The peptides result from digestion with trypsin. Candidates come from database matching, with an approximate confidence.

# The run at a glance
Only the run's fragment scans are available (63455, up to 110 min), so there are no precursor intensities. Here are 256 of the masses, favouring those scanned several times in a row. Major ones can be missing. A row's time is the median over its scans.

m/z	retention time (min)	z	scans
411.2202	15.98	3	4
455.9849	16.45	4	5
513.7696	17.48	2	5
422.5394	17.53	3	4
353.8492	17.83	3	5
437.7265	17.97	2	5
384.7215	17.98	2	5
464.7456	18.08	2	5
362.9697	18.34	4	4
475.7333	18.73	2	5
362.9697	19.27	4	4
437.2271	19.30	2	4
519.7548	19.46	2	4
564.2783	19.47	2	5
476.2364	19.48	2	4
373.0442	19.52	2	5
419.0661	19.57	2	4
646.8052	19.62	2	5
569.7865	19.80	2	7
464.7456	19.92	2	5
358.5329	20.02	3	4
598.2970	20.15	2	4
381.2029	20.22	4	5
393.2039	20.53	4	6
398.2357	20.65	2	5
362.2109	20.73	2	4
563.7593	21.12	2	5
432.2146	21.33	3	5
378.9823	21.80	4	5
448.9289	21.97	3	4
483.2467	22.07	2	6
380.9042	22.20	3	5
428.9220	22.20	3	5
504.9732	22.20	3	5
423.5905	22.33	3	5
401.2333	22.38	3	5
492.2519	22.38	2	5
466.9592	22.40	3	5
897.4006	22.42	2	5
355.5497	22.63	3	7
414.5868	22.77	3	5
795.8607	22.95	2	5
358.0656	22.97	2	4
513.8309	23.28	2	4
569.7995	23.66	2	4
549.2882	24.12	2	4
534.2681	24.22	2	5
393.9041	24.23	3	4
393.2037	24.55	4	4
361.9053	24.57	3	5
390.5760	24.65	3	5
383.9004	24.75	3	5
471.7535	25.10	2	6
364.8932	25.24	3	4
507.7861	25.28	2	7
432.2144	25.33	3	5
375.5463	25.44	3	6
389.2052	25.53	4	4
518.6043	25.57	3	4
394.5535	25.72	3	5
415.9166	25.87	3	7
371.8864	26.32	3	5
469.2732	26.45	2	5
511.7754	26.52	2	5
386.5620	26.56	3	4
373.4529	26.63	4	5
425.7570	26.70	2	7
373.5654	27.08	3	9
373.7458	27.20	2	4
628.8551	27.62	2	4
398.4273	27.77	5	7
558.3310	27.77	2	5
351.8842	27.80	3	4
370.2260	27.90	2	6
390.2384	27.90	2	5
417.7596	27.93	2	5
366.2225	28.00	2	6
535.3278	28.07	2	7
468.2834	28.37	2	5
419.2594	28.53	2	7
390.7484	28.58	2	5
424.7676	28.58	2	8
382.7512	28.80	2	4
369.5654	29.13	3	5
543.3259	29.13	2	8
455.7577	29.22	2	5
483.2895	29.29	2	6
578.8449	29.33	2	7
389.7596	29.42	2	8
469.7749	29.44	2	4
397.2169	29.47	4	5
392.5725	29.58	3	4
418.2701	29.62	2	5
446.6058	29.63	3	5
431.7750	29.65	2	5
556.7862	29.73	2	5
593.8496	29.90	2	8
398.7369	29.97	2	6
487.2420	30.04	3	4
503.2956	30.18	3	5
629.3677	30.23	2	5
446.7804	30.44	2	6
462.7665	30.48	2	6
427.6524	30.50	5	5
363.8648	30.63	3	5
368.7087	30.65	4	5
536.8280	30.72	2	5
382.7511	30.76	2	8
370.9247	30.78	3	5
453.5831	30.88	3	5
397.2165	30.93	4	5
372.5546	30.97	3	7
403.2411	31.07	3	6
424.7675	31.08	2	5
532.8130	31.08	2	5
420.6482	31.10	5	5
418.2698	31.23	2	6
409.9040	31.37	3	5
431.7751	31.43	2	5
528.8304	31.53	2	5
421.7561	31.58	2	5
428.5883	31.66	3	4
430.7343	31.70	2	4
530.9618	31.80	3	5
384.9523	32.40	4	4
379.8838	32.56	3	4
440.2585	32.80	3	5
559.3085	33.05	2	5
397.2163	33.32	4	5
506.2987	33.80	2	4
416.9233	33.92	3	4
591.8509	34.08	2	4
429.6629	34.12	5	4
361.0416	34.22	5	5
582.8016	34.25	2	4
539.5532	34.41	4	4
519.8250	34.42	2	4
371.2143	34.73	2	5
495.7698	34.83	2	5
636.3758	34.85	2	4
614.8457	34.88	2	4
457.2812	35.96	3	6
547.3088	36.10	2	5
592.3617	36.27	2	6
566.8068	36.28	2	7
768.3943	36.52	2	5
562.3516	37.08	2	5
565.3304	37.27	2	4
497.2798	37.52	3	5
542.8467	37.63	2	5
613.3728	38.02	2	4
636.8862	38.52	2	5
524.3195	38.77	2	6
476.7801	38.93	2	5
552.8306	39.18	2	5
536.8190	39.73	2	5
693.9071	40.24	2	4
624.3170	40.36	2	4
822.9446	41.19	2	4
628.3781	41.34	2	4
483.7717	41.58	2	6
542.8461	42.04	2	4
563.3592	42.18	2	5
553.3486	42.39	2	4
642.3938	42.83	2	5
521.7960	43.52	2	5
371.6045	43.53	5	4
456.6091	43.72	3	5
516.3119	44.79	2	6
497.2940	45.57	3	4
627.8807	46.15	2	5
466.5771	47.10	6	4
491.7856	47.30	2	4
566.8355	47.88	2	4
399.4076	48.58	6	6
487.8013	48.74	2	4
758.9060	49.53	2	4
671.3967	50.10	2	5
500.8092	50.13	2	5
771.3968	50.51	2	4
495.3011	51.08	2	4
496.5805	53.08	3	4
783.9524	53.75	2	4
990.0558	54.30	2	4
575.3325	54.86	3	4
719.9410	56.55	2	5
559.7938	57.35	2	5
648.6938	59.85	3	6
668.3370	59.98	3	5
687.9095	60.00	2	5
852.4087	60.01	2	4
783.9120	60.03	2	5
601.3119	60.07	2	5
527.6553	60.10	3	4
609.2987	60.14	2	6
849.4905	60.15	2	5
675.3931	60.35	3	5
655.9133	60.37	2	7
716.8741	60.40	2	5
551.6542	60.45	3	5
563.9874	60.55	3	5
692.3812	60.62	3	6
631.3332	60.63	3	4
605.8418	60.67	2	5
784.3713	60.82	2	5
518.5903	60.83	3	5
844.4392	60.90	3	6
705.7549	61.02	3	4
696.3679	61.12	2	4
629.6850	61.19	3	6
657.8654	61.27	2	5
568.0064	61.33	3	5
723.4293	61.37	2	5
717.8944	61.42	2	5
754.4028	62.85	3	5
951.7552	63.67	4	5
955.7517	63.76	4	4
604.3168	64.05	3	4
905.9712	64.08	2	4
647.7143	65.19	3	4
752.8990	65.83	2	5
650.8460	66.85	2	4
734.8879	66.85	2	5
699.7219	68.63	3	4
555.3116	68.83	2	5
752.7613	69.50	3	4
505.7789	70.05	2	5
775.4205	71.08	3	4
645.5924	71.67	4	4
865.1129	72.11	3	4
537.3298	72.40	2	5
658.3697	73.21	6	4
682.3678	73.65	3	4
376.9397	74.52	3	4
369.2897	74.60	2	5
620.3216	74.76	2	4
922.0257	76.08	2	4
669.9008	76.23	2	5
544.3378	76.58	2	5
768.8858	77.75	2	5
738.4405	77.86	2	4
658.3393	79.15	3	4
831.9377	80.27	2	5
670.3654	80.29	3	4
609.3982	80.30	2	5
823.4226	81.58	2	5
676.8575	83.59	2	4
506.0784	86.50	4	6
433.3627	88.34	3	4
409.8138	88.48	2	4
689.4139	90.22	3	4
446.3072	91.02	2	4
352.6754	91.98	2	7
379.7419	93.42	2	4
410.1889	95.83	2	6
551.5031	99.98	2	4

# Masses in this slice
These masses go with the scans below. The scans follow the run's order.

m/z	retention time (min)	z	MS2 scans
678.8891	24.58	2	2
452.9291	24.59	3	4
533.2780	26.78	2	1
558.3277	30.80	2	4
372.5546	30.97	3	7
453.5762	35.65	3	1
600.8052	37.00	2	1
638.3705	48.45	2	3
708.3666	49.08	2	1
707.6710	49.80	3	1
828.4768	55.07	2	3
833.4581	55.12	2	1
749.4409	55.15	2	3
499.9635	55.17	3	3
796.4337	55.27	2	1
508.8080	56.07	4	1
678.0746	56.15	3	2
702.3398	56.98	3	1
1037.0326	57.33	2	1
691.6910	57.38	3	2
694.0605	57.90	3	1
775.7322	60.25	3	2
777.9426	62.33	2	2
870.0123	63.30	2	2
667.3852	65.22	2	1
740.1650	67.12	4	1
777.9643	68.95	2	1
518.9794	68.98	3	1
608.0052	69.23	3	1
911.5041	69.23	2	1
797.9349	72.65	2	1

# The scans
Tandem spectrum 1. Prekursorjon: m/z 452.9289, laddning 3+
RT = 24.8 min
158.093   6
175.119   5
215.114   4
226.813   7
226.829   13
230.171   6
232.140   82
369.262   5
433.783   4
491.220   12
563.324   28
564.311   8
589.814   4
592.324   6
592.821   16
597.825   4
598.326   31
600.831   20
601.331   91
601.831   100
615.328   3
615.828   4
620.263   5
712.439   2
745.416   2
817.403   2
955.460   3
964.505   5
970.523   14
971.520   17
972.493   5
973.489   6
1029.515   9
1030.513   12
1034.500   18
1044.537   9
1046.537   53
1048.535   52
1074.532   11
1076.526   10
Peak annotations: y1 +R at 175.119 | y2 +G at 232.140 | y5 +GSD at 491.220 | y6 +E at 620.263 | b1^2+ +(+304.21)-K(+304.21) at 369.262 | b2^2+ +E at 433.783 | b5^2+ +GSD at 563.324 | y1-17 at 158.093 | y2-17 at 215.114
Candidate: (+304.21)-K(+304.21)EGSDGR
Probability: 95%
Other contenders: none close

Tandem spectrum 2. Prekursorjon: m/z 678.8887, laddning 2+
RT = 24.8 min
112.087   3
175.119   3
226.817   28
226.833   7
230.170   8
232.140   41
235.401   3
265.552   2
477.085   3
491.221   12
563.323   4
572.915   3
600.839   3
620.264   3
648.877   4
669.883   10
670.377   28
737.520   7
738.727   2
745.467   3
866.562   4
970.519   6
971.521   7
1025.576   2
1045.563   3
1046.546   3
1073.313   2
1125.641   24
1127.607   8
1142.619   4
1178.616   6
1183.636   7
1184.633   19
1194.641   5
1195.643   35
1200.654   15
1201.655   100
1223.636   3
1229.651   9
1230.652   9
The same neutral mass as scan 1, in a different charge state and at about the same time. Recurring here: that scan's b5^2+, y1, y2, y5 and y6.
Peak annotations: y1 +R at 175.119 | y2 +G at 232.140 | y5 +GSD at 491.221 | y6 +E at 620.264 | b1 +(+304.21)-K(+304.21) at 737.520 | b2 +E at 866.562 | b5 +GSD at 1125.641 | b5^2+ at 563.323 | precursor-18^2+ at 669.883 | precursor-17^2+ at 670.377 | R-17 immonium at 112.087
Candidate: (+304.21)-K(+304.21)EGSDGR
Probability: 90%
Other contenders: none close

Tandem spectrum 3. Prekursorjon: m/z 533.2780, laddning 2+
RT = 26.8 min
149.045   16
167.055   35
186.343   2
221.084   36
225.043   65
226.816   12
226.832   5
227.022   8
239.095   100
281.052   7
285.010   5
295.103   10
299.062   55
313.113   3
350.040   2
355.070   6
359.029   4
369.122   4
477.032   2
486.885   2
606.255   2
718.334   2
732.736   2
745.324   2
Peak annotations: no ion series assigned
Candidate: unidentified

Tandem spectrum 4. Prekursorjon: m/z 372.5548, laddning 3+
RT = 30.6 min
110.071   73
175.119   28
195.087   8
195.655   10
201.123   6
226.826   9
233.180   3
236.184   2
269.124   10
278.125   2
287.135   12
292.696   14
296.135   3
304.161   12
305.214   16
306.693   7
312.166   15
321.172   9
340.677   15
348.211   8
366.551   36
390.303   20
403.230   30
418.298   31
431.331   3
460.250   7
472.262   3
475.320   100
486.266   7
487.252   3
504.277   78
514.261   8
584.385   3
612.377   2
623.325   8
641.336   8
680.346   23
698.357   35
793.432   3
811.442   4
Peak annotations: y1 +R at 175.119 | y2 +E at 304.161 | y3 +V at 403.230 | y4 +T at 504.277 | y5 +H at 641.336 | y5^2+ at 321.172 | y6 +G at 698.357 | b1 +(+304.21)-I at 418.298 | b2 +G at 475.320 | b3 +H at 612.377 | b3^2+ at 306.693 | y2-17 at 287.135 | y4-18 at 486.266 | y4-17 at 487.252 | y5-18 at 623.325 | y5-18^2+ at 312.166 | y6-18 at 680.346 | y6-18^2+ at 340.677 | b4-18^2+ at 348.211 | a1 at 390.303 | a3 at 584.385 | precursor-18^3+ at 366.551 | int. GH at 195.087 | int. TV at 201.123 | int. GHT-18 at 278.125 | int. GHT at 296.135 | H immonium at 110.071 | tag ion at 305.214
Candidate: (+304.21)-IGHTVER
Probability: 99%
Other contenders: none close

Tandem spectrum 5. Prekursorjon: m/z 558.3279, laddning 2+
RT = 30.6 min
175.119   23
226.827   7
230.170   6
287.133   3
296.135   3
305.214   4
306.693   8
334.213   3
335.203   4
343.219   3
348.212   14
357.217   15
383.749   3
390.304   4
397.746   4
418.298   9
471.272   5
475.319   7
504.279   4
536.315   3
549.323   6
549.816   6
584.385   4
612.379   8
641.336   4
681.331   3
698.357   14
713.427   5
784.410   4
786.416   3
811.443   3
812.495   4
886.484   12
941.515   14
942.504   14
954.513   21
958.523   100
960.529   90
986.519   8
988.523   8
Same neutral mass as scan 4, in a different charge state and at about the same time. Shared peaks include that scan's b1, b2, b3, y1, y4, y5 and y6.
Peak annotations: y1 +R at 175.119 | y4 +TVE at 504.279 | y5 +H at 641.336 | y6 +G at 698.357 | b1 +(+304.21)-I at 418.298 | b2 +G at 475.319 | b3 +H at 612.379 | b4 +T at 713.427 | b4^2+ at 357.217 | b5 +V at 812.495 | b6^2+ +E at 471.272 | y2-17 at 287.133 | y6-17 at 681.331 | b4-18^2+ at 348.212 | b5-18^2+ at 397.746 | a1 at 390.304 | a3 at 584.385 | precursor-18^2+ at 549.323 | precursor-17^2+ at 549.816 | int. GHT at 296.135 | tag ion at 305.214
Candidate: (+304.21)-IGHTVER
Probability: 99%
Other contenders: none close

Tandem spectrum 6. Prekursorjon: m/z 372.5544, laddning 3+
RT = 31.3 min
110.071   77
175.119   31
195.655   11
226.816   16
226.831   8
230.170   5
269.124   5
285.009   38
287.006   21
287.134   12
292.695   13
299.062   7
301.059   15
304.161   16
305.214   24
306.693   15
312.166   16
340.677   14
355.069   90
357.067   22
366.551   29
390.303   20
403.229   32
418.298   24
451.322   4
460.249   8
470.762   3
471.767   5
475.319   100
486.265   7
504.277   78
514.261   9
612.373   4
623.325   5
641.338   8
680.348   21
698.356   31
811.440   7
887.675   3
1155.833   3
The same neutral mass as scan 5, in a different charge state. The peaks in common include scan 5's b1, b2, b3, y1, y4, y5 and y6.
Peak annotations: y1 +R at 175.119 | y2 +E at 304.161 | y3 +V at 403.229 | y4 +T at 504.277 | y5 +H at 641.338 | y6 +G at 698.356 | b1 +(+304.21)-I at 418.298 | b2 +G at 475.319 | b3 +H at 612.373 | b3^2+ at 306.693 | y2-17 at 287.134 | y4-18 at 486.265 | y5-18 at 623.325 | y5-18^2+ at 312.166 | y6-18 at 680.348 | y6-18^2+ at 340.677 | a1 at 390.303 | precursor-18^3+ at 366.551 | H immonium at 110.071 | tag ion at 305.214
Candidate: (+304.21)-IGHTVER
Probability: 99%
Other contenders: none close

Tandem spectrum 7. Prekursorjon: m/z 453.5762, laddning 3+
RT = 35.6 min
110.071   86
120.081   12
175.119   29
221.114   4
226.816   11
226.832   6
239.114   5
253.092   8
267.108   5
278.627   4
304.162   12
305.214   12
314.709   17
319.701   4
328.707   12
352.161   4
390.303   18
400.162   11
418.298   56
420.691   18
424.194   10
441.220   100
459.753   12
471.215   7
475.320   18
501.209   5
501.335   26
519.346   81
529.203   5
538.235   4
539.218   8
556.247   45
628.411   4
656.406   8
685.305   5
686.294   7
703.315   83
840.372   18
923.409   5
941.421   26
Peak annotations: y1 +R at 175.119 | y2 +E at 304.162 | y3 +H at 441.220 | y3^2+ at 221.114 | y4 +D at 556.247 | y4^2+ at 278.627 | y5 +F at 703.315 | y5^2+ at 352.161 | y6 +H at 840.372 | y6^2+ at 420.691 | y7 +T at 941.421 | y7^2+ at 471.215 | b1 +(+304.21)-I at 418.298 | b2 +T at 519.346 | b3 +H at 656.406 | b3^2+ at 328.707 | b5^2+ +FD at 459.753 | y3-17 at 424.194 | y4-18 at 538.235 | y4-17 at 539.218 | y5-18 at 685.305 | y5-17 at 686.294 | y7-18 at 923.409 | b2-18 at 501.335 | b3-18^2+ at 319.701 | a1 at 390.303 | a3 at 628.411 | int. TH at 239.114 | int. DH at 253.092 | int. HE at 267.108 | int. HFD at 400.162 | int. THFD at 501.209 | int. FDHE at 529.203 | H immonium at 110.071 | F immonium at 120.081 | tag ion at 305.214
Candidate: (+304.21)-ITHFDHER
Probability: 99%
Other contenders: none close

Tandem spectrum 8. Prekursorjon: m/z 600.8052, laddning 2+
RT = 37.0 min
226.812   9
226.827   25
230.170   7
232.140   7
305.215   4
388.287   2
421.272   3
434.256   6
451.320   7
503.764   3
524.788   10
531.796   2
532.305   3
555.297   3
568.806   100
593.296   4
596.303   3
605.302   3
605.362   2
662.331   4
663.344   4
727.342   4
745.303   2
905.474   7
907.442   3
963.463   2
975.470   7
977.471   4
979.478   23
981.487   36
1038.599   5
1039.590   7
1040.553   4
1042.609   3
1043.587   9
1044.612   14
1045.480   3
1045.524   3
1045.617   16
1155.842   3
Peak annotations: y2 +GR at 232.140 | y5 +MIE at 605.302 | b3 +(+304.21)-GSM(+15.99) at 596.303 | b4 +M at 727.342 | b3-64 at 532.305 | b4-64 at 663.344 | b6-64 at 905.474 | a2 at 421.272 | precursor-64^2+ at 568.806 | tag ion at 305.215
Candidate: (+304.21)-GSM(+15.99)MIEGR
Probability: 90%
Other contenders: none close

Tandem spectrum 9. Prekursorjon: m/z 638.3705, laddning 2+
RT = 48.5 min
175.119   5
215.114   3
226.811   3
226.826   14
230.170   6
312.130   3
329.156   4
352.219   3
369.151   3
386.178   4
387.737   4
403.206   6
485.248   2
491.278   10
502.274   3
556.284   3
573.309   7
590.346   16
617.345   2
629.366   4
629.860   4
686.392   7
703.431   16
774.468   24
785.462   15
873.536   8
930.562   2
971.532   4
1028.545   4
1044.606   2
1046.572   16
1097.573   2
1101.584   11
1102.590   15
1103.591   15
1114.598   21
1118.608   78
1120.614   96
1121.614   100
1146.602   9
Peak annotations: y1 +R at 175.119 | y4 +GNG at 403.206 | y5 +V at 502.274 | y6 +A at 573.309 | y7 +L at 686.392 | y8 +V at 785.462 | b2 +(+304.21)-GE at 491.278 | b3 +V at 590.346 | b4 +L at 703.431 | b5 +A at 774.468 | b6 +V at 873.536 | b7 +G at 930.562 | b8 +N at 1044.606 | y2-17 at 215.114 | y3-17 at 329.156 | y4-17 at 386.178 | y5-17 at 485.248 | y6-17 at 556.284 | precursor-18^2+ at 629.366 | precursor-17^2+ at 629.860
Candidate: (+304.21)-GEVLAVGNGR
Probability: 99%
Other contenders: none close

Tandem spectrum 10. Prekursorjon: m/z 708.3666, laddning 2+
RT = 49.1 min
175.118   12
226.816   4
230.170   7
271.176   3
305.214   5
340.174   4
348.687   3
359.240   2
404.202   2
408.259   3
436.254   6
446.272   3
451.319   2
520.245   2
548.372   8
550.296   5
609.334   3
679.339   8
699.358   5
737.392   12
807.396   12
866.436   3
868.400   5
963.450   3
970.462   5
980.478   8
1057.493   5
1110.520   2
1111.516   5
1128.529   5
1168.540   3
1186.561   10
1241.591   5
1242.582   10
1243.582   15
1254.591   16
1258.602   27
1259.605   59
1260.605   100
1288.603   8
Peak annotations: y1 +R at 175.118 | y3 +AL at 359.240 | y4 +S at 446.272 | y5 +Y at 609.334 | y6 +Q at 737.392 | y7 +E at 866.436 | y8 +N at 980.478 | b1 +(+304.21)-M at 436.254 | b2 +N at 550.296 | b3 +E at 679.339 | b4 +Q at 807.396 | b5 +Y at 970.462 | b6 +S at 1057.493 | b7 +A at 1128.529 | y2-17 at 271.176 | y8-17 at 963.450 | b7-18 at 1110.520 | a1 at 408.259 | precursor-18^2+ at 699.358 | tag ion at 305.214
Candidate: (+304.21)-MNEQYSALR
Probability: 99%
Other contenders: none close

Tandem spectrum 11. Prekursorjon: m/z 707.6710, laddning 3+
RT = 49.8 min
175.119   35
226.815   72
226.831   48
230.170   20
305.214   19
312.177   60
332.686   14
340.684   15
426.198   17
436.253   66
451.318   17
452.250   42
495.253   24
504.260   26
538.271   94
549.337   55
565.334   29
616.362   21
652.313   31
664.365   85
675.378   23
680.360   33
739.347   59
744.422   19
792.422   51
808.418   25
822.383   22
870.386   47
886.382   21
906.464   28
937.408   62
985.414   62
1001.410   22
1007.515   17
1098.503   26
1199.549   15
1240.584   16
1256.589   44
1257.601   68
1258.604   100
Peak annotations: y1 +R at 175.119 | y2 +H at 312.177 | y4 +PE at 538.271 | y5 +N at 652.313 | y6 +S at 739.347 | y7 +M(+15.99) at 886.382 | y8 +D at 1001.410 | b1 +(+304.21)-M at 436.253 | b2 +I at 549.337 | b3 +D at 664.365 | b4 +Q at 792.422 | b5 +N at 906.464 | b6 +T at 1007.515 | y7-64 at 822.383 | y8-64 at 937.408 | tag ion at 305.214
Candidate: (+304.21)-MIDQNTLDM(+15.99)SNPEHR
Probability: 99%
Other contenders: none close

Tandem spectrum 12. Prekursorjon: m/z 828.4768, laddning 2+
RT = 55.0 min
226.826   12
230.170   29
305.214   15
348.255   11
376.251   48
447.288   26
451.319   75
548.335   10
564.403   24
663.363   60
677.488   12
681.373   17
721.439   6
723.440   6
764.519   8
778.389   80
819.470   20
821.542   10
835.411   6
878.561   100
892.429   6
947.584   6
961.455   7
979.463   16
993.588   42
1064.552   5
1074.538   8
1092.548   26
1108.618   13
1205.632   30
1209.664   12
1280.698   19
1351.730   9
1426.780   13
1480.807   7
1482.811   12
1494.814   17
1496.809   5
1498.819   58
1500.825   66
Peak annotations: y1 +K(+304.21) at 451.319 | y2 +I at 564.403 | y3 +L at 677.488 | y4 +S at 764.519 | y5 +G at 821.542 | y6 +G at 878.561 | y7 +N(+0.98) at 993.588 | y8 +D at 1108.618 | y9 +T at 1209.664 | y10 +A at 1280.698 | b1 +(+304.21)-A at 376.251 | b2 +A at 447.288 | b3 +T at 548.335 | b4 +D at 663.363 | b5 +N(+0.98) at 778.389 | b6 +G at 835.411 | b7 +G at 892.429 | b8 +S at 979.463 | b9 +L at 1092.548 | b10 +I at 1205.632 | b8-18 at 961.455 | b9-18 at 1074.538 | a1 at 348.255 | a9 at 1064.552 | precursor-18^2+ at 819.470 | tag ion at 305.214
Candidate: (+304.21)-AATDN(+0.98)GGSLIK(+304.21)
Probability: 99%
Other contenders: none close

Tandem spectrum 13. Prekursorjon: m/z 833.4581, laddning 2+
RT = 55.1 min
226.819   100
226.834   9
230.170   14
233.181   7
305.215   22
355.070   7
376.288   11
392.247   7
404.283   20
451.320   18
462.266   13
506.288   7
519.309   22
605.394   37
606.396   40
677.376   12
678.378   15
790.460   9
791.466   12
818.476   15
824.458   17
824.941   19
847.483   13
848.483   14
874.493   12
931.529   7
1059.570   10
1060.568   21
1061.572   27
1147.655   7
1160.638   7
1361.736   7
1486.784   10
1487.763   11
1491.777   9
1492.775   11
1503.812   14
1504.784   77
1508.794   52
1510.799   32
Peak annotations: y4 at 462.266 | y8 at 874.493 | y9 +G at 931.529 | y10 +Q at 1059.570 | y11 +T at 1160.638 | b1 +(+304.21)-S at 392.247 | b2 +N at 506.288 | b12 at 1491.777 | precursor-18^2+ at 824.458 | precursor-17^2+ at 824.941 | tag ion at 305.215 | b12 13C at 1492.775
Candidate: (+304.21)-SNTQGGLIESSLR
Probability: 90%
Other contenders: none close
Probably co-isolated: (+304.21)-VDGTLGPDGPK(+304.21), 2+, precursor 832.48. Ions: y1 at 451.320 | b2 at 519.309 | y3 at 605.394 | b4 at 677.376 | b5 at 790.460 | b6 at 847.483

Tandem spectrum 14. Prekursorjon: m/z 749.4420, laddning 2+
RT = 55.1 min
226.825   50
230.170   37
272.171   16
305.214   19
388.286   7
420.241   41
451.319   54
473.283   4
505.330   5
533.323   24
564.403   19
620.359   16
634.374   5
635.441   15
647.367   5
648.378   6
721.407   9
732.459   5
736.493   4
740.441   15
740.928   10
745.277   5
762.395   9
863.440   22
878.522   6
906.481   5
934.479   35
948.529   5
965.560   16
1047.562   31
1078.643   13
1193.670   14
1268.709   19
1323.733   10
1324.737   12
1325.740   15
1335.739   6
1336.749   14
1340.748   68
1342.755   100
Peak annotations: y1 +K(+304.21) at 451.319 | y2 +L at 564.403 | y3 +A at 635.441 | y5 +EN at 878.522 | y6 +S at 965.560 | y7 +I at 1078.643 | b1 +(+304.21)-D at 420.241 | b2 +I at 533.323 | b3 +S at 620.359 | b5 +EN at 863.440 | b6 +A at 934.479 | b7 +L at 1047.562 | y4-17 at 732.459 | y6-17 at 948.529 | a2 at 505.330 | a6 at 906.481 | precursor-18^2+ at 740.441 | precursor-17^2+ at 740.928 | tag ion at 305.214
Candidate: (+304.21)-DISENALK(+304.21)
Probability: 99%
Other contenders: none close

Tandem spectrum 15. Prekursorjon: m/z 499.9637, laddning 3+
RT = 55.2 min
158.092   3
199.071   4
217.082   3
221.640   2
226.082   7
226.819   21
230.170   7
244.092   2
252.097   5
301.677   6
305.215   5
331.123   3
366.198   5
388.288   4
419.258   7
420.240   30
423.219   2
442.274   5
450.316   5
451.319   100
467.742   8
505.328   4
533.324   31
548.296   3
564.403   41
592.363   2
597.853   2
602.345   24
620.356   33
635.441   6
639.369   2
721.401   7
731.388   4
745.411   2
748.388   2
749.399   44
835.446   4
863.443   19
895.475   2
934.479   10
The same neutral mass as scan 14, in a different charge state and at about the same time. Recurring here: scan 14's b1, b2, b3, b5, b6, y1, y2 and y3.
Peak annotations: y1 +K(+304.21) at 451.319 | y2 +L at 564.403 | y3 +A at 635.441 | b1 +(+304.21)-D at 420.240 | b2 +I at 533.324 | b3 +S at 620.356 | b4 +E at 749.399 | b5 +N at 863.443 | b6 +A at 934.479 | b3-18 at 602.345 | b4-18 at 731.388 | a2 at 505.328 | a3 at 592.363 | a4 at 721.401 | a5 at 835.446 | int. SE-18 at 199.071 | int. SE at 217.082 | int. EN-18 at 226.082 | int. EN at 244.092 | int. SEN at 331.123 | tag ion at 305.215
Candidate: (+304.21)-DISENALK(+304.21)
Probability: 99%
Other contenders: none close

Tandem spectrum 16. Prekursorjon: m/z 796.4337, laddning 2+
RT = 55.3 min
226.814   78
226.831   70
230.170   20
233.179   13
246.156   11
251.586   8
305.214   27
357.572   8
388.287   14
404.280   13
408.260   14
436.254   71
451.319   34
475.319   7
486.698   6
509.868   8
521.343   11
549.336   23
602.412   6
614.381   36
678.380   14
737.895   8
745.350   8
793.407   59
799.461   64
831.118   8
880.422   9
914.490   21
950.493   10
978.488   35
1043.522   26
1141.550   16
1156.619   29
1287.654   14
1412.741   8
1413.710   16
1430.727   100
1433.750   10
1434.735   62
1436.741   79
Peak annotations: y1 +K(+304.21) at 451.319 | y2 +Y at 614.381 | y4 +GQ at 799.461 | y5 +N(+0.98) at 914.490 | y6 +E at 1043.522 | y7 +I at 1156.619 | b1 +(+304.21)-M at 436.254 | b2 +I at 549.336 | b3 +E at 678.380 | b4 +N(+0.98) at 793.407 | b6 +GQ at 978.488 | b7 +Y at 1141.550 | a1 at 408.260 | a2 at 521.343 | a6 at 950.493 | tag ion at 305.214
Candidate: (+304.21)-MIEN(+0.98)GQYK(+304.21)
Probability: 99%
Other contenders: none close

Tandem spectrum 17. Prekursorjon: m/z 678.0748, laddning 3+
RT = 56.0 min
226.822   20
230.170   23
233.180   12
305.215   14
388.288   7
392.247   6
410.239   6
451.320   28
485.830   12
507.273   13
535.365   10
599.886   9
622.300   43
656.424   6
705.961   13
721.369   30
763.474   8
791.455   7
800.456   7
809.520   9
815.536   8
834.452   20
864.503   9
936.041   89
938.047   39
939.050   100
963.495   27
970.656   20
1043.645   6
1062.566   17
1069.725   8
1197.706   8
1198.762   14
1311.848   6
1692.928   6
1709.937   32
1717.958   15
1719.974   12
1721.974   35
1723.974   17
Peak annotations: y1 +K(+304.21) at 451.320 | y3 +SK(+304.21) at 970.656 | y3^2+ at 485.830 | y4 +V at 1069.725 | y4^2+ at 535.365 | y5 +E at 1198.762 | y5^2+ at 599.886 | y6 +I at 1311.848 | y6^2+ at 656.424 | y7^2+ +V at 705.961 | y8^2+ +D at 763.474 | b1 +(+304.21)-S at 392.247 | b2 +D at 507.273 | b3 +D at 622.300 | b4 +V at 721.369 | b5 +I at 834.452 | b6 +E at 963.495 | b7 +V at 1062.566 | b9^2+ +SK(+304.21) at 791.455 | tag ion at 305.215
Candidate: (+304.21)-SDDVIEVSK(+304.21)K(+304.21)
Probability: 99%
Other contenders: none close

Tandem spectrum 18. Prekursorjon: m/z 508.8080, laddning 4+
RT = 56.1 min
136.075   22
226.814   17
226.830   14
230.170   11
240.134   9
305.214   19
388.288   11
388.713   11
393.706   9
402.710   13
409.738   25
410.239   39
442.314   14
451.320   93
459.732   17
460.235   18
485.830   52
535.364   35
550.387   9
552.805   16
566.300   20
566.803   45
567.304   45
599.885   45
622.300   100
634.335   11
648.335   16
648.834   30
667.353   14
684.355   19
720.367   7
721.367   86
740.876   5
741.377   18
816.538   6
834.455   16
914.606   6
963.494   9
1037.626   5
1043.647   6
The same neutral mass as scan 17, in a different charge state and at about the same time. Shared peaks include scan 17's b3, b4, b5, b6, y1, y3^2+, y4^2+ and y5^2+.
Peak annotations: y1 +K(+304.21) at 451.320 | y2^2+ +K(+304.21) at 442.314 | y3^2+ +S at 485.830 | y4^2+ +V at 535.364 | y5^2+ +E at 599.885 | b3 +(+304.21)-SDD at 622.300 | b4 +V at 721.367 | b5 +I at 834.455 | b6 +E at 963.494 | tag ion at 305.214
Candidate: (+304.21)-SDDVIEVSK(+304.21)K(+304.21)
Probability: 99%
Other contenders: none close

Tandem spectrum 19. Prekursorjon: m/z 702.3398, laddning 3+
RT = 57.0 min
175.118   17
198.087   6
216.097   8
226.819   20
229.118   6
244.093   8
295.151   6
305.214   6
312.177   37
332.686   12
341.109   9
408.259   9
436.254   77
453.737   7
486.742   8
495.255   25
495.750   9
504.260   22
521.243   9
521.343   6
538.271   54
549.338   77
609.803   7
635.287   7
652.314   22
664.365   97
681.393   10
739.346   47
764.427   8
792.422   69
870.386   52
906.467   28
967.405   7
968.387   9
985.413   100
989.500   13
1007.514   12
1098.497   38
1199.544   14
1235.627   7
Relative to scan 11, the neutral mass is about 15.99 Da lighter. Shared peaks include scan 11's b4, b5, b6, y1, y2, y4, y5 and y6. Moved by the same mass: that scan's y7 to 870.386, y8 to 985.413.
Peak annotations: y1 +R at 175.118 | y2 +H at 312.177 | y4 +PE at 538.271 | y5 +N at 652.314 | y6 +S at 739.346 | y7 +M at 870.386 | y8 +D at 985.413 | y9 +L at 1098.497 | y10 +T at 1199.544 | b1 +(+304.21)-M at 436.254 | b2 +I at 549.338 | b3 +D at 664.365 | b4 +Q at 792.422 | b5 +N at 906.467 | b6 +T at 1007.514 | b8 +LD at 1235.627 | y2-17 at 295.151 | y4-17 at 521.243 | y5-17 at 635.287 | y8-18 at 967.405 | y8-17 at 968.387 | b6-18 at 989.500 | a1 at 408.259 | a2 at 521.343 | a4 at 764.427 | int. NT-18 at 198.087 | int. NT at 216.097 | int. ID at 229.118 | int. DQ at 244.093 | tag ion at 305.214
Candidate: (+304.21)-MIDQNTLDMSNPEHR
Probability: 99%
Other contenders: none close

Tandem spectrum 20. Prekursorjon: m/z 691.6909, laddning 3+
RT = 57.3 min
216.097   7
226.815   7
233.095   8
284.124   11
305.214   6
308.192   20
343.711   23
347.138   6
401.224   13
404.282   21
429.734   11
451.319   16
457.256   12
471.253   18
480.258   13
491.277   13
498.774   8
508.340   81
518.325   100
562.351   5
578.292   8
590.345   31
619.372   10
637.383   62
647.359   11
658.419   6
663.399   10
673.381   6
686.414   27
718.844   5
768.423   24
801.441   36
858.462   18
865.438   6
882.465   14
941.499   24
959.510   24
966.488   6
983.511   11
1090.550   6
Peak annotations: y1 +K(+304.21) at 451.319 | y2 +G at 508.340 | y3 +E at 637.383 | y4 +M at 768.423 | y5 +N at 882.465 | y6 +T at 983.511 | b1 +(+304.21)-V at 404.282 | b2 +N at 518.325 | b4 +PA at 686.414 | b5 +D at 801.441 | b6 +G at 858.462 | b7 +T at 959.510 | b8 +M at 1090.550 | y3-18 at 619.372 | y5-17 at 865.438 | y6-17 at 966.488 | b7-18 at 941.499 | a4 at 658.419 | int. TN at 216.097 | int. TM at 233.095 | int. PAD at 284.124 | int. MTN at 347.138 | tag ion at 305.214
Candidate: (+304.21)-VNPADGTMTNMEGK(+304.21)
Probability: 99%
Other contenders: none close

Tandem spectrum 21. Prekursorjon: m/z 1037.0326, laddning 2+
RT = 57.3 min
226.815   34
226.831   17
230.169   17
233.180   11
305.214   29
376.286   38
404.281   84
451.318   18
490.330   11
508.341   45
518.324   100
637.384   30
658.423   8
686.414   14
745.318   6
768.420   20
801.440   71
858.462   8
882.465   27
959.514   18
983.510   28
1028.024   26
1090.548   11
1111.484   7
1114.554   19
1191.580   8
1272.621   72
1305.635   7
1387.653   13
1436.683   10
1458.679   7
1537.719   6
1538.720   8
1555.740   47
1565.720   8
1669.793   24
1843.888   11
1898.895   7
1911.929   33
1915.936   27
Same neutral mass as scan 20, in a different charge state and at about the same time. The peaks in common include that scan's b7, b8, y1, y2, y3, y4, y5 and y6.
Peak annotations: y1 +K(+304.21) at 451.318 | y2 +G at 508.341 | y3 +E at 637.384 | y4 +M at 768.420 | y5 +N at 882.465 | y6 +T at 983.510 | y7 +M at 1114.554 | y9 +GT at 1272.621 | y10 +D at 1387.653 | y11 +A at 1458.679 | y12 +P at 1555.740 | y13 +N at 1669.793 | b1 +(+304.21)-V at 404.281 | b2 +N at 518.324 | b4 +PA at 686.414 | b5 +D at 801.440 | b6 +G at 858.462 | b7 +T at 959.514 | b8 +M at 1090.548 | b10 +TN at 1305.635 | b11 +M at 1436.683 | b12 +E at 1565.720 | y12-18 at 1537.719 | y12-17 at 1538.720 | a1 at 376.286 | a2 at 490.330 | a4 at 658.423 | precursor-18^2+ at 1028.024 | tag ion at 305.214
Candidate: (+304.21)-VNPADGTMTNMEGK(+304.21)
Probability: 99%
Other contenders: none close

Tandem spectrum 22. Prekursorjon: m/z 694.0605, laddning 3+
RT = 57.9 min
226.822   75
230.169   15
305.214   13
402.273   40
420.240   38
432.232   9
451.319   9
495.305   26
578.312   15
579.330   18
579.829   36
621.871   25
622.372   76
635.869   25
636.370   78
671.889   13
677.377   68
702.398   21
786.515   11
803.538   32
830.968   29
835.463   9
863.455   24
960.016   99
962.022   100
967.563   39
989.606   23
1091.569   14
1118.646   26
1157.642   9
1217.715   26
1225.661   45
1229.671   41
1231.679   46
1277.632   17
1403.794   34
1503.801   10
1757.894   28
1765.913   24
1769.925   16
Peak annotations: y4 at 803.538 | y4^2+ at 402.273 | y6 +GE at 989.606 | y6^2+ at 495.305 | y7 +E at 1118.646 | y8 +V at 1217.715 | y9 +W at 1403.794 | y9^2+ at 702.398 | y12^2+ +TGV at 830.968 | b1 +(+304.21)-D at 420.240 | b3 +TG at 578.312 | b4 +V at 677.377 | b5 +W at 863.455 | b7 +VE at 1091.569 | b9 +GE at 1277.632 | y4-17 at 786.515 | a5 at 835.463 | tag ion at 305.214
Candidate: (+304.21)-DTGVWVEGEPVK(+304.21)R
Probability: 99%
Other contenders: none close

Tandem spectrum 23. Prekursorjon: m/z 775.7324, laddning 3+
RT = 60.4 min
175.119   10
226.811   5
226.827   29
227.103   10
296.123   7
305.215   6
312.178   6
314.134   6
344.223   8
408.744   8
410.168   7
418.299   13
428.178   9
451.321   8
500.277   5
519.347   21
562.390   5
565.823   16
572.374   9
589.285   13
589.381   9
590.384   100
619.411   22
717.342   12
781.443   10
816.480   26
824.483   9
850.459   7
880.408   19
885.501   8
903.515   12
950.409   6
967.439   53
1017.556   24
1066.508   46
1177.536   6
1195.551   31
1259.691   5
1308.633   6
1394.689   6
Peak annotations: y1 +R at 175.119 | y2 +H at 312.178 | y4 +NY at 589.285 | y5 +Q at 717.342 | y6 +Y at 880.408 | y7 +S at 967.439 | y8 +V at 1066.508 | y9 +E at 1195.551 | y10 +L at 1308.633 | b1 +(+304.21)-L at 418.299 | b2 +T at 519.347 | b3 +A at 590.384 | b5 +PE at 816.480 | b6 +S at 903.515 | b7 +N at 1017.556 | b9 +LE at 1259.691 | y7-17 at 950.409 | y9-18 at 1177.536 | b3-18 at 572.374 | b6-18 at 885.501 | a3 at 562.390 | int. PE at 227.103 | int. PES-18 at 296.123 | int. PES at 314.134 | int. PESN at 428.178 | tag ion at 305.215
Candidate: (+304.21)-LTAPESNLEVSYQNYHR
Probability: 99%
Other contenders: none close

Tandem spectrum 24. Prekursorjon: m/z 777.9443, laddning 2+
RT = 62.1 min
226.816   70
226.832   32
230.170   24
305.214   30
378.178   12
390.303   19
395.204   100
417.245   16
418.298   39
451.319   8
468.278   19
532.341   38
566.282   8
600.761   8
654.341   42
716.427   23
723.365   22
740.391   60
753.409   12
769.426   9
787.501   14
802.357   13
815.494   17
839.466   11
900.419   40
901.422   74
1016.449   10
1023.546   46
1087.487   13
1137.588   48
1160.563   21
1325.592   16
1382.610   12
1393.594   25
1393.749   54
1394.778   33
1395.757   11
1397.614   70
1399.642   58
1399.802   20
Peak annotations: y3 +LER at 417.245 | y6 +PPE at 740.391 | y7 +V at 839.466 | y9 +PS at 1023.546 | y10 +N at 1137.588 | b1 +(+304.21)-I at 418.298 | b2 +N at 532.341 | b4 +PS at 716.427 | b5 +V at 815.494 | y6-17 at 723.365 | a1 at 390.303 | a5 at 787.501 | precursor-17^2+ at 769.426 | int. PPELE at 566.282 | tag ion at 305.214
Candidate: (+304.21)-INPSVPPELER
Probability: 99%
Other contenders: none close
Probably co-isolated: (+304.21)-YADVGSFDYGR, 2+, precursor 777.38. Ions: y3 at 395.204 | b3 at 654.341 | b4 at 753.409 | y8 at 900.419

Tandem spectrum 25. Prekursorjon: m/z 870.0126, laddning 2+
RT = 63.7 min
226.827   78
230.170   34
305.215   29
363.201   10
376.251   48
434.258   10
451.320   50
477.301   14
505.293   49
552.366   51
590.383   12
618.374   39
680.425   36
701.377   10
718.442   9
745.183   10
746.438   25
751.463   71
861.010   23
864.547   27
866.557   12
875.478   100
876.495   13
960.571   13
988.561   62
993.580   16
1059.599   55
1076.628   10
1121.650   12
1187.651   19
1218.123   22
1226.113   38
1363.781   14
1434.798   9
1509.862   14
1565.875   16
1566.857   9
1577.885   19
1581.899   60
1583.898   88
Peak annotations: y1 +K(+304.21) at 451.320 | y2 +T at 552.366 | y3 +Q at 680.425 | y4 +A at 751.463 | y5 +I at 864.547 | y6 +E at 993.580 | y7 +Q at 1121.650 | y9 +Q(+0.98)L at 1363.781 | b1 +(+304.21)-A at 376.251 | b2 +Q(+0.98) at 505.293 | b3 +L at 618.374 | b4 +Q at 746.438 | b5 +E at 875.478 | b6 +I at 988.561 | b7 +A at 1059.599 | b8 +Q at 1187.651 | a2 at 477.301 | a3 at 590.383 | a4 at 718.442 | a6 at 960.571 | precursor-18^2+ at 861.010 | tag ion at 305.215
Candidate: (+304.21)-AQ(+0.98)LQEIAQTK(+304.21)
Probability: 99%
Other contenders: none close

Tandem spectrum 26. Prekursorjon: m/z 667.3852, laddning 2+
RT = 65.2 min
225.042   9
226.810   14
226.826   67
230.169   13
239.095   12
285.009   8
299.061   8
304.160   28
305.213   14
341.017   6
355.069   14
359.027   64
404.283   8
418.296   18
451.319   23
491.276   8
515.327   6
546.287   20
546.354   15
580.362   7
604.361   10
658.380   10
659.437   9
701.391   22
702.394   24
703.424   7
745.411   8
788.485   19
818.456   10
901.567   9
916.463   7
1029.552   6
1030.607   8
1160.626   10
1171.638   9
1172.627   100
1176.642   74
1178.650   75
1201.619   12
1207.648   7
Peak annotations: y2 +ER at 304.160 | y4 +LE at 546.287 | y7 +QIE at 916.463 | b1 +(+304.21)-L at 418.296 | b2 +Q at 546.354 | b3 +I at 659.437 | b4 +E at 788.485 | b5 +L at 901.567 | b6 +E at 1030.607 | precursor-18^2+ at 658.380 | tag ion at 305.213
Candidate: (+304.21)-LQIELEER
Probability: 99%
Other contenders: none close

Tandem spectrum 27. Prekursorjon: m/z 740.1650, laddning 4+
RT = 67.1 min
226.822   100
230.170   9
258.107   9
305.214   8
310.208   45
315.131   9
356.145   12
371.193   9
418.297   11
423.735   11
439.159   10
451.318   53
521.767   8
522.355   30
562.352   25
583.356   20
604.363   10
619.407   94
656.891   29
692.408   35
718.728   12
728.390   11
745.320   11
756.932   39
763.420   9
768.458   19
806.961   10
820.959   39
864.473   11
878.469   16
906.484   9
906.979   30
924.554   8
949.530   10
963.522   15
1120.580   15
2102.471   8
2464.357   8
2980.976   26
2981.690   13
Peak annotations: y1 +K(+304.21) at 451.318 | y2 +A at 522.355 | y3 +P at 619.407 | y3^2+ at 310.208 | b1 +(+304.21)-L at 418.297 | b3 +AD at 604.363 | b5^2+ +K(+304.21)E at 583.356 | b6^2+ +F at 656.891 | b7^2+ +A at 692.408 | b8^2+ +E at 756.932 | b9^2+ +Q at 820.959 | b10^2+ +N(+0.98) at 878.469 | b11^2+ +G at 906.979 | b12^2+ +L at 963.522 | b15^2+ +QEG at 1120.580 | int. EQ at 258.107 | int. QEG at 315.131 | int. LQE at 371.193 | int. K(+304.21)E at 562.352 | tag ion at 305.214
Candidate: (+304.21)-LADK(+304.21)EFAEQN(+0.98)GLQEGVPAK(+304.21)
Probability: 98%
Other contenders: none close

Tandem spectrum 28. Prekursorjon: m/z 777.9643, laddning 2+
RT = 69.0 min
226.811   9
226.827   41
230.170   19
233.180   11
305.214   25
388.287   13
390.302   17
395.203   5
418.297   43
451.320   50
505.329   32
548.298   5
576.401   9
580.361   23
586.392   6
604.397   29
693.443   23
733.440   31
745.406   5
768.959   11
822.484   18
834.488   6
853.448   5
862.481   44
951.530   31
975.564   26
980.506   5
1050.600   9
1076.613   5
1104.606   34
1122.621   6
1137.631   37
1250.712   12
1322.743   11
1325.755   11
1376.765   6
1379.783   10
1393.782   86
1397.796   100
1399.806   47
Peak annotations: y1 +K(+304.21) at 451.320 | y2 +E at 580.361 | y3 +L at 693.443 | y4 +E at 822.484 | y5 +E at 951.530 | y6 +V at 1050.600 | y7 +S at 1137.631 | b1 +(+304.21)-L at 418.297 | b2 +S at 505.329 | b3 +V at 604.397 | b4 +E at 733.440 | b5 +E at 862.481 | b6 +L at 975.564 | b7 +E at 1104.606 | b3-18 at 586.392 | a1 at 390.302 | a3 at 576.401 | a5 at 834.488 | a7 at 1076.613 | precursor-18^2+ at 768.959 | tag ion at 305.214
Candidate: (+304.21)-LSVEELEK(+304.21)
Probability: 99%
Other contenders: none close

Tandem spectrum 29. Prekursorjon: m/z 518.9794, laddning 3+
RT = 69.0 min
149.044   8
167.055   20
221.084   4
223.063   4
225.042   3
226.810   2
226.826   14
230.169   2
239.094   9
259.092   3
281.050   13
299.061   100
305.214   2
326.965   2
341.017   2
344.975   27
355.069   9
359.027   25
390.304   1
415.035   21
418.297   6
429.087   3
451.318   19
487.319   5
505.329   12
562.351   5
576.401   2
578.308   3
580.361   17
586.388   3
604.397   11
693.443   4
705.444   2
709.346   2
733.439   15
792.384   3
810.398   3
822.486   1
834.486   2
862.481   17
The same neutral mass as scan 28, at another charge and at about the same time. The peaks in common include scan 28's b2, b3, b4, b5, y1, y2, y3 and y4.
Peak annotations: y1 +K(+304.21) at 451.318 | y2 +E at 580.361 | y3 +L at 693.443 | y4 +E at 822.486 | b1 +(+304.21)-L at 418.297 | b2 +S at 505.329 | b3 +V at 604.397 | b4 +E at 733.439 | b5 +E at 862.481 | y2-18 at 562.351 | b2-18 at 487.319 | b3-18 at 586.388 | a1 at 390.304 | a3 at 576.401 | a4 at 705.444 | a5 at 834.486 | tag ion at 305.214
Candidate: (+304.21)-LSVEELEK(+304.21)
Probability: 99%
Other contenders: none close

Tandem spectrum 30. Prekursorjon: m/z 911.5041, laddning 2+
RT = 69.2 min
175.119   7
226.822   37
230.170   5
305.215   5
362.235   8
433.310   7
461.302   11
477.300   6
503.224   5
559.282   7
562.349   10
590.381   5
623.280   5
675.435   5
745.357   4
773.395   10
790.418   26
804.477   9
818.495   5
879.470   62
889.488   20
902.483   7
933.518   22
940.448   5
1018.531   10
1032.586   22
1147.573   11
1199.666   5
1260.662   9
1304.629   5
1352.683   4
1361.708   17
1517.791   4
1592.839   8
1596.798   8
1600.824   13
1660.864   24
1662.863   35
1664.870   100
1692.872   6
Peak annotations: y1 +R at 175.119 | y7 at 790.418 | y8 +V at 889.488 | y9 +E at 1018.531 | y10 +E at 1147.573 | y11 +L at 1260.662 | y12 +T at 1361.708 | b1 +(+304.21)-G at 362.235 | b2 +V at 461.302 | b3 +T at 562.349 | b4 +L at 675.435 | b5 +E at 804.477 | b6 +E at 933.518 | b7 +V at 1032.586 | y7-17 at 773.395 | b12-17 at 1517.791 | a2 at 433.310 | int. PGGYQ at 503.224 | tag ion at 305.215
Candidate: (+304.21)-GVTLEEVPGGYQLR
Probability: 99%
Other contenders: none close

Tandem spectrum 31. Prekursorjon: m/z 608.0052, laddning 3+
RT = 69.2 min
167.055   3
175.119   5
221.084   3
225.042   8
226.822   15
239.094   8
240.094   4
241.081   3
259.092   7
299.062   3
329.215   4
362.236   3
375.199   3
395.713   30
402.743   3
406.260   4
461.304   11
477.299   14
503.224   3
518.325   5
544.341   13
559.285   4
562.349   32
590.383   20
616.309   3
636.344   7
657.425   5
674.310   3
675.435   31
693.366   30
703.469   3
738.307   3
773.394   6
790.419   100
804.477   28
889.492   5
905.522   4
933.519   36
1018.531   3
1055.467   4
The same neutral mass as scan 30, in a different charge state and at about the same time. The peaks in common include that scan's b3, b4, b5, b6, y1, y7, y8 and y9.
Peak annotations: y1 +R at 175.119 | y5 at 636.344 | y6 +G at 693.366 | y7 +P at 790.419 | y7^2+ at 395.713 | y8 +V at 889.492 | y9 +E at 1018.531 | b1 +(+304.21)-G at 362.236 | b2 +V at 461.304 | b3 +T at 562.349 | b4 +L at 675.435 | b5 +E at 804.477 | b6 +E at 933.519 | y7-17 at 773.394 | b3-18 at 544.341 | b4-18 at 657.425 | a6 at 905.522 | int. EE-18 at 241.081 | int. EE at 259.092 | int. PGGYQ at 503.224 | int. PGGYQL at 616.309
Candidate: (+304.21)-GVTLEEVPGGYQLR
Probability: 99%
Other contenders: none close

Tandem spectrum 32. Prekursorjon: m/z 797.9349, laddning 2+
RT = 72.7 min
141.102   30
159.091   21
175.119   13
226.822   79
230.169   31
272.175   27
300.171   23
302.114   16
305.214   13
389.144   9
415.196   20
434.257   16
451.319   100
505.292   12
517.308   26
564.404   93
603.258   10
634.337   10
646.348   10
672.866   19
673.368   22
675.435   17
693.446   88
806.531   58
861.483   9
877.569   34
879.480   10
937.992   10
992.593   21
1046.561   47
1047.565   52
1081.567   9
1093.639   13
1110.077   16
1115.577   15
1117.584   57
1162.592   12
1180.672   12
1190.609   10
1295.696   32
Peak annotations: y1 +K(+304.21) at 451.319 | y2 +L at 564.404 | y3 +E at 693.446 | y4 +L at 806.531 | y5 +A at 877.569 | y6 +D at 992.593 | y7 +T at 1093.639 | y8 +S at 1180.672 | y9 +D at 1295.696 | b2 +IW at 300.171 | b3 +D at 415.196 | y3-18 at 675.435 | a2 at 272.175 | int. WD at 302.114 | int. WDS at 389.144 | W immonium at 159.091 | tag ion at 305.214
Candidate: IWDSTDALELK(+304.21)
Probability: 99%
Other contenders: none close

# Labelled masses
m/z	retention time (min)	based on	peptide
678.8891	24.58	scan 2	(+304.21)-K(+304.21)EGSDGR
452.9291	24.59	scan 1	(+304.21)-K(+304.21)EGSDGR
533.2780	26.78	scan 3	unlabelled
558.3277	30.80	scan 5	(+304.21)-IGHTVER
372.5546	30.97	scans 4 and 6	(+304.21)-IGHTVER
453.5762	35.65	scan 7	(+304.21)-ITHFDHER
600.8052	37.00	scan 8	(+304.21)-GSM(+15.99)MIEGR
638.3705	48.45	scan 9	(+304.21)-GEVLAVGNGR
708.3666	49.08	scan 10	(+304.21)-MNEQYSALR
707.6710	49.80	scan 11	(+304.21)-MIDQNTLDM(+15.99)SNPEHR
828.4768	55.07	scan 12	(+304.21)-AATDN(+0.98)GGSLIK(+304.21)
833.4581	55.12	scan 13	(+304.21)-SNTQGGLIESSLR
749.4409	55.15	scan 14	(+304.21)-DISENALK(+304.21)
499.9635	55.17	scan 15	(+304.21)-DISENALK(+304.21)
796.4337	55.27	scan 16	(+304.21)-MIEN(+0.98)GQYK(+304.21)
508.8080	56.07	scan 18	(+304.21)-SDDVIEVSK(+304.21)K(+304.21)
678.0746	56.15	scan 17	(+304.21)-SDDVIEVSK(+304.21)K(+304.21)
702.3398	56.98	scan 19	(+304.21)-MIDQNTLDMSNPEHR
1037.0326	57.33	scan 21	(+304.21)-VNPADGTMTNMEGK(+304.21)
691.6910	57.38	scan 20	(+304.21)-VNPADGTMTNMEGK(+304.21)
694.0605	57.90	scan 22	(+304.21)-DTGVWVEGEPVK(+304.21)R
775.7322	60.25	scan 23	(+304.21)-LTAPESNLEVSYQNYHR
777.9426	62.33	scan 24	(+304.21)-INPSVPPELER
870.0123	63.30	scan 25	(+304.21)-AQ(+0.98)LQEIAQTK(+304.21)
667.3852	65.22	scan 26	(+304.21)-LQIELEER
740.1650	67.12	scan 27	(+304.21)-LADK(+304.21)EFAEQN(+0.98)GLQEGVPAK(+304.21)
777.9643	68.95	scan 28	(+304.21)-LSVEELEK(+304.21)
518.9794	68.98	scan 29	(+304.21)-LSVEELEK(+304.21)
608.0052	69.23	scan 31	(+304.21)-GVTLEEVPGGYQLR
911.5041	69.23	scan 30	(+304.21)-GVTLEEVPGGYQLR
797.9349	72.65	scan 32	IWDSTDALELK(+304.21)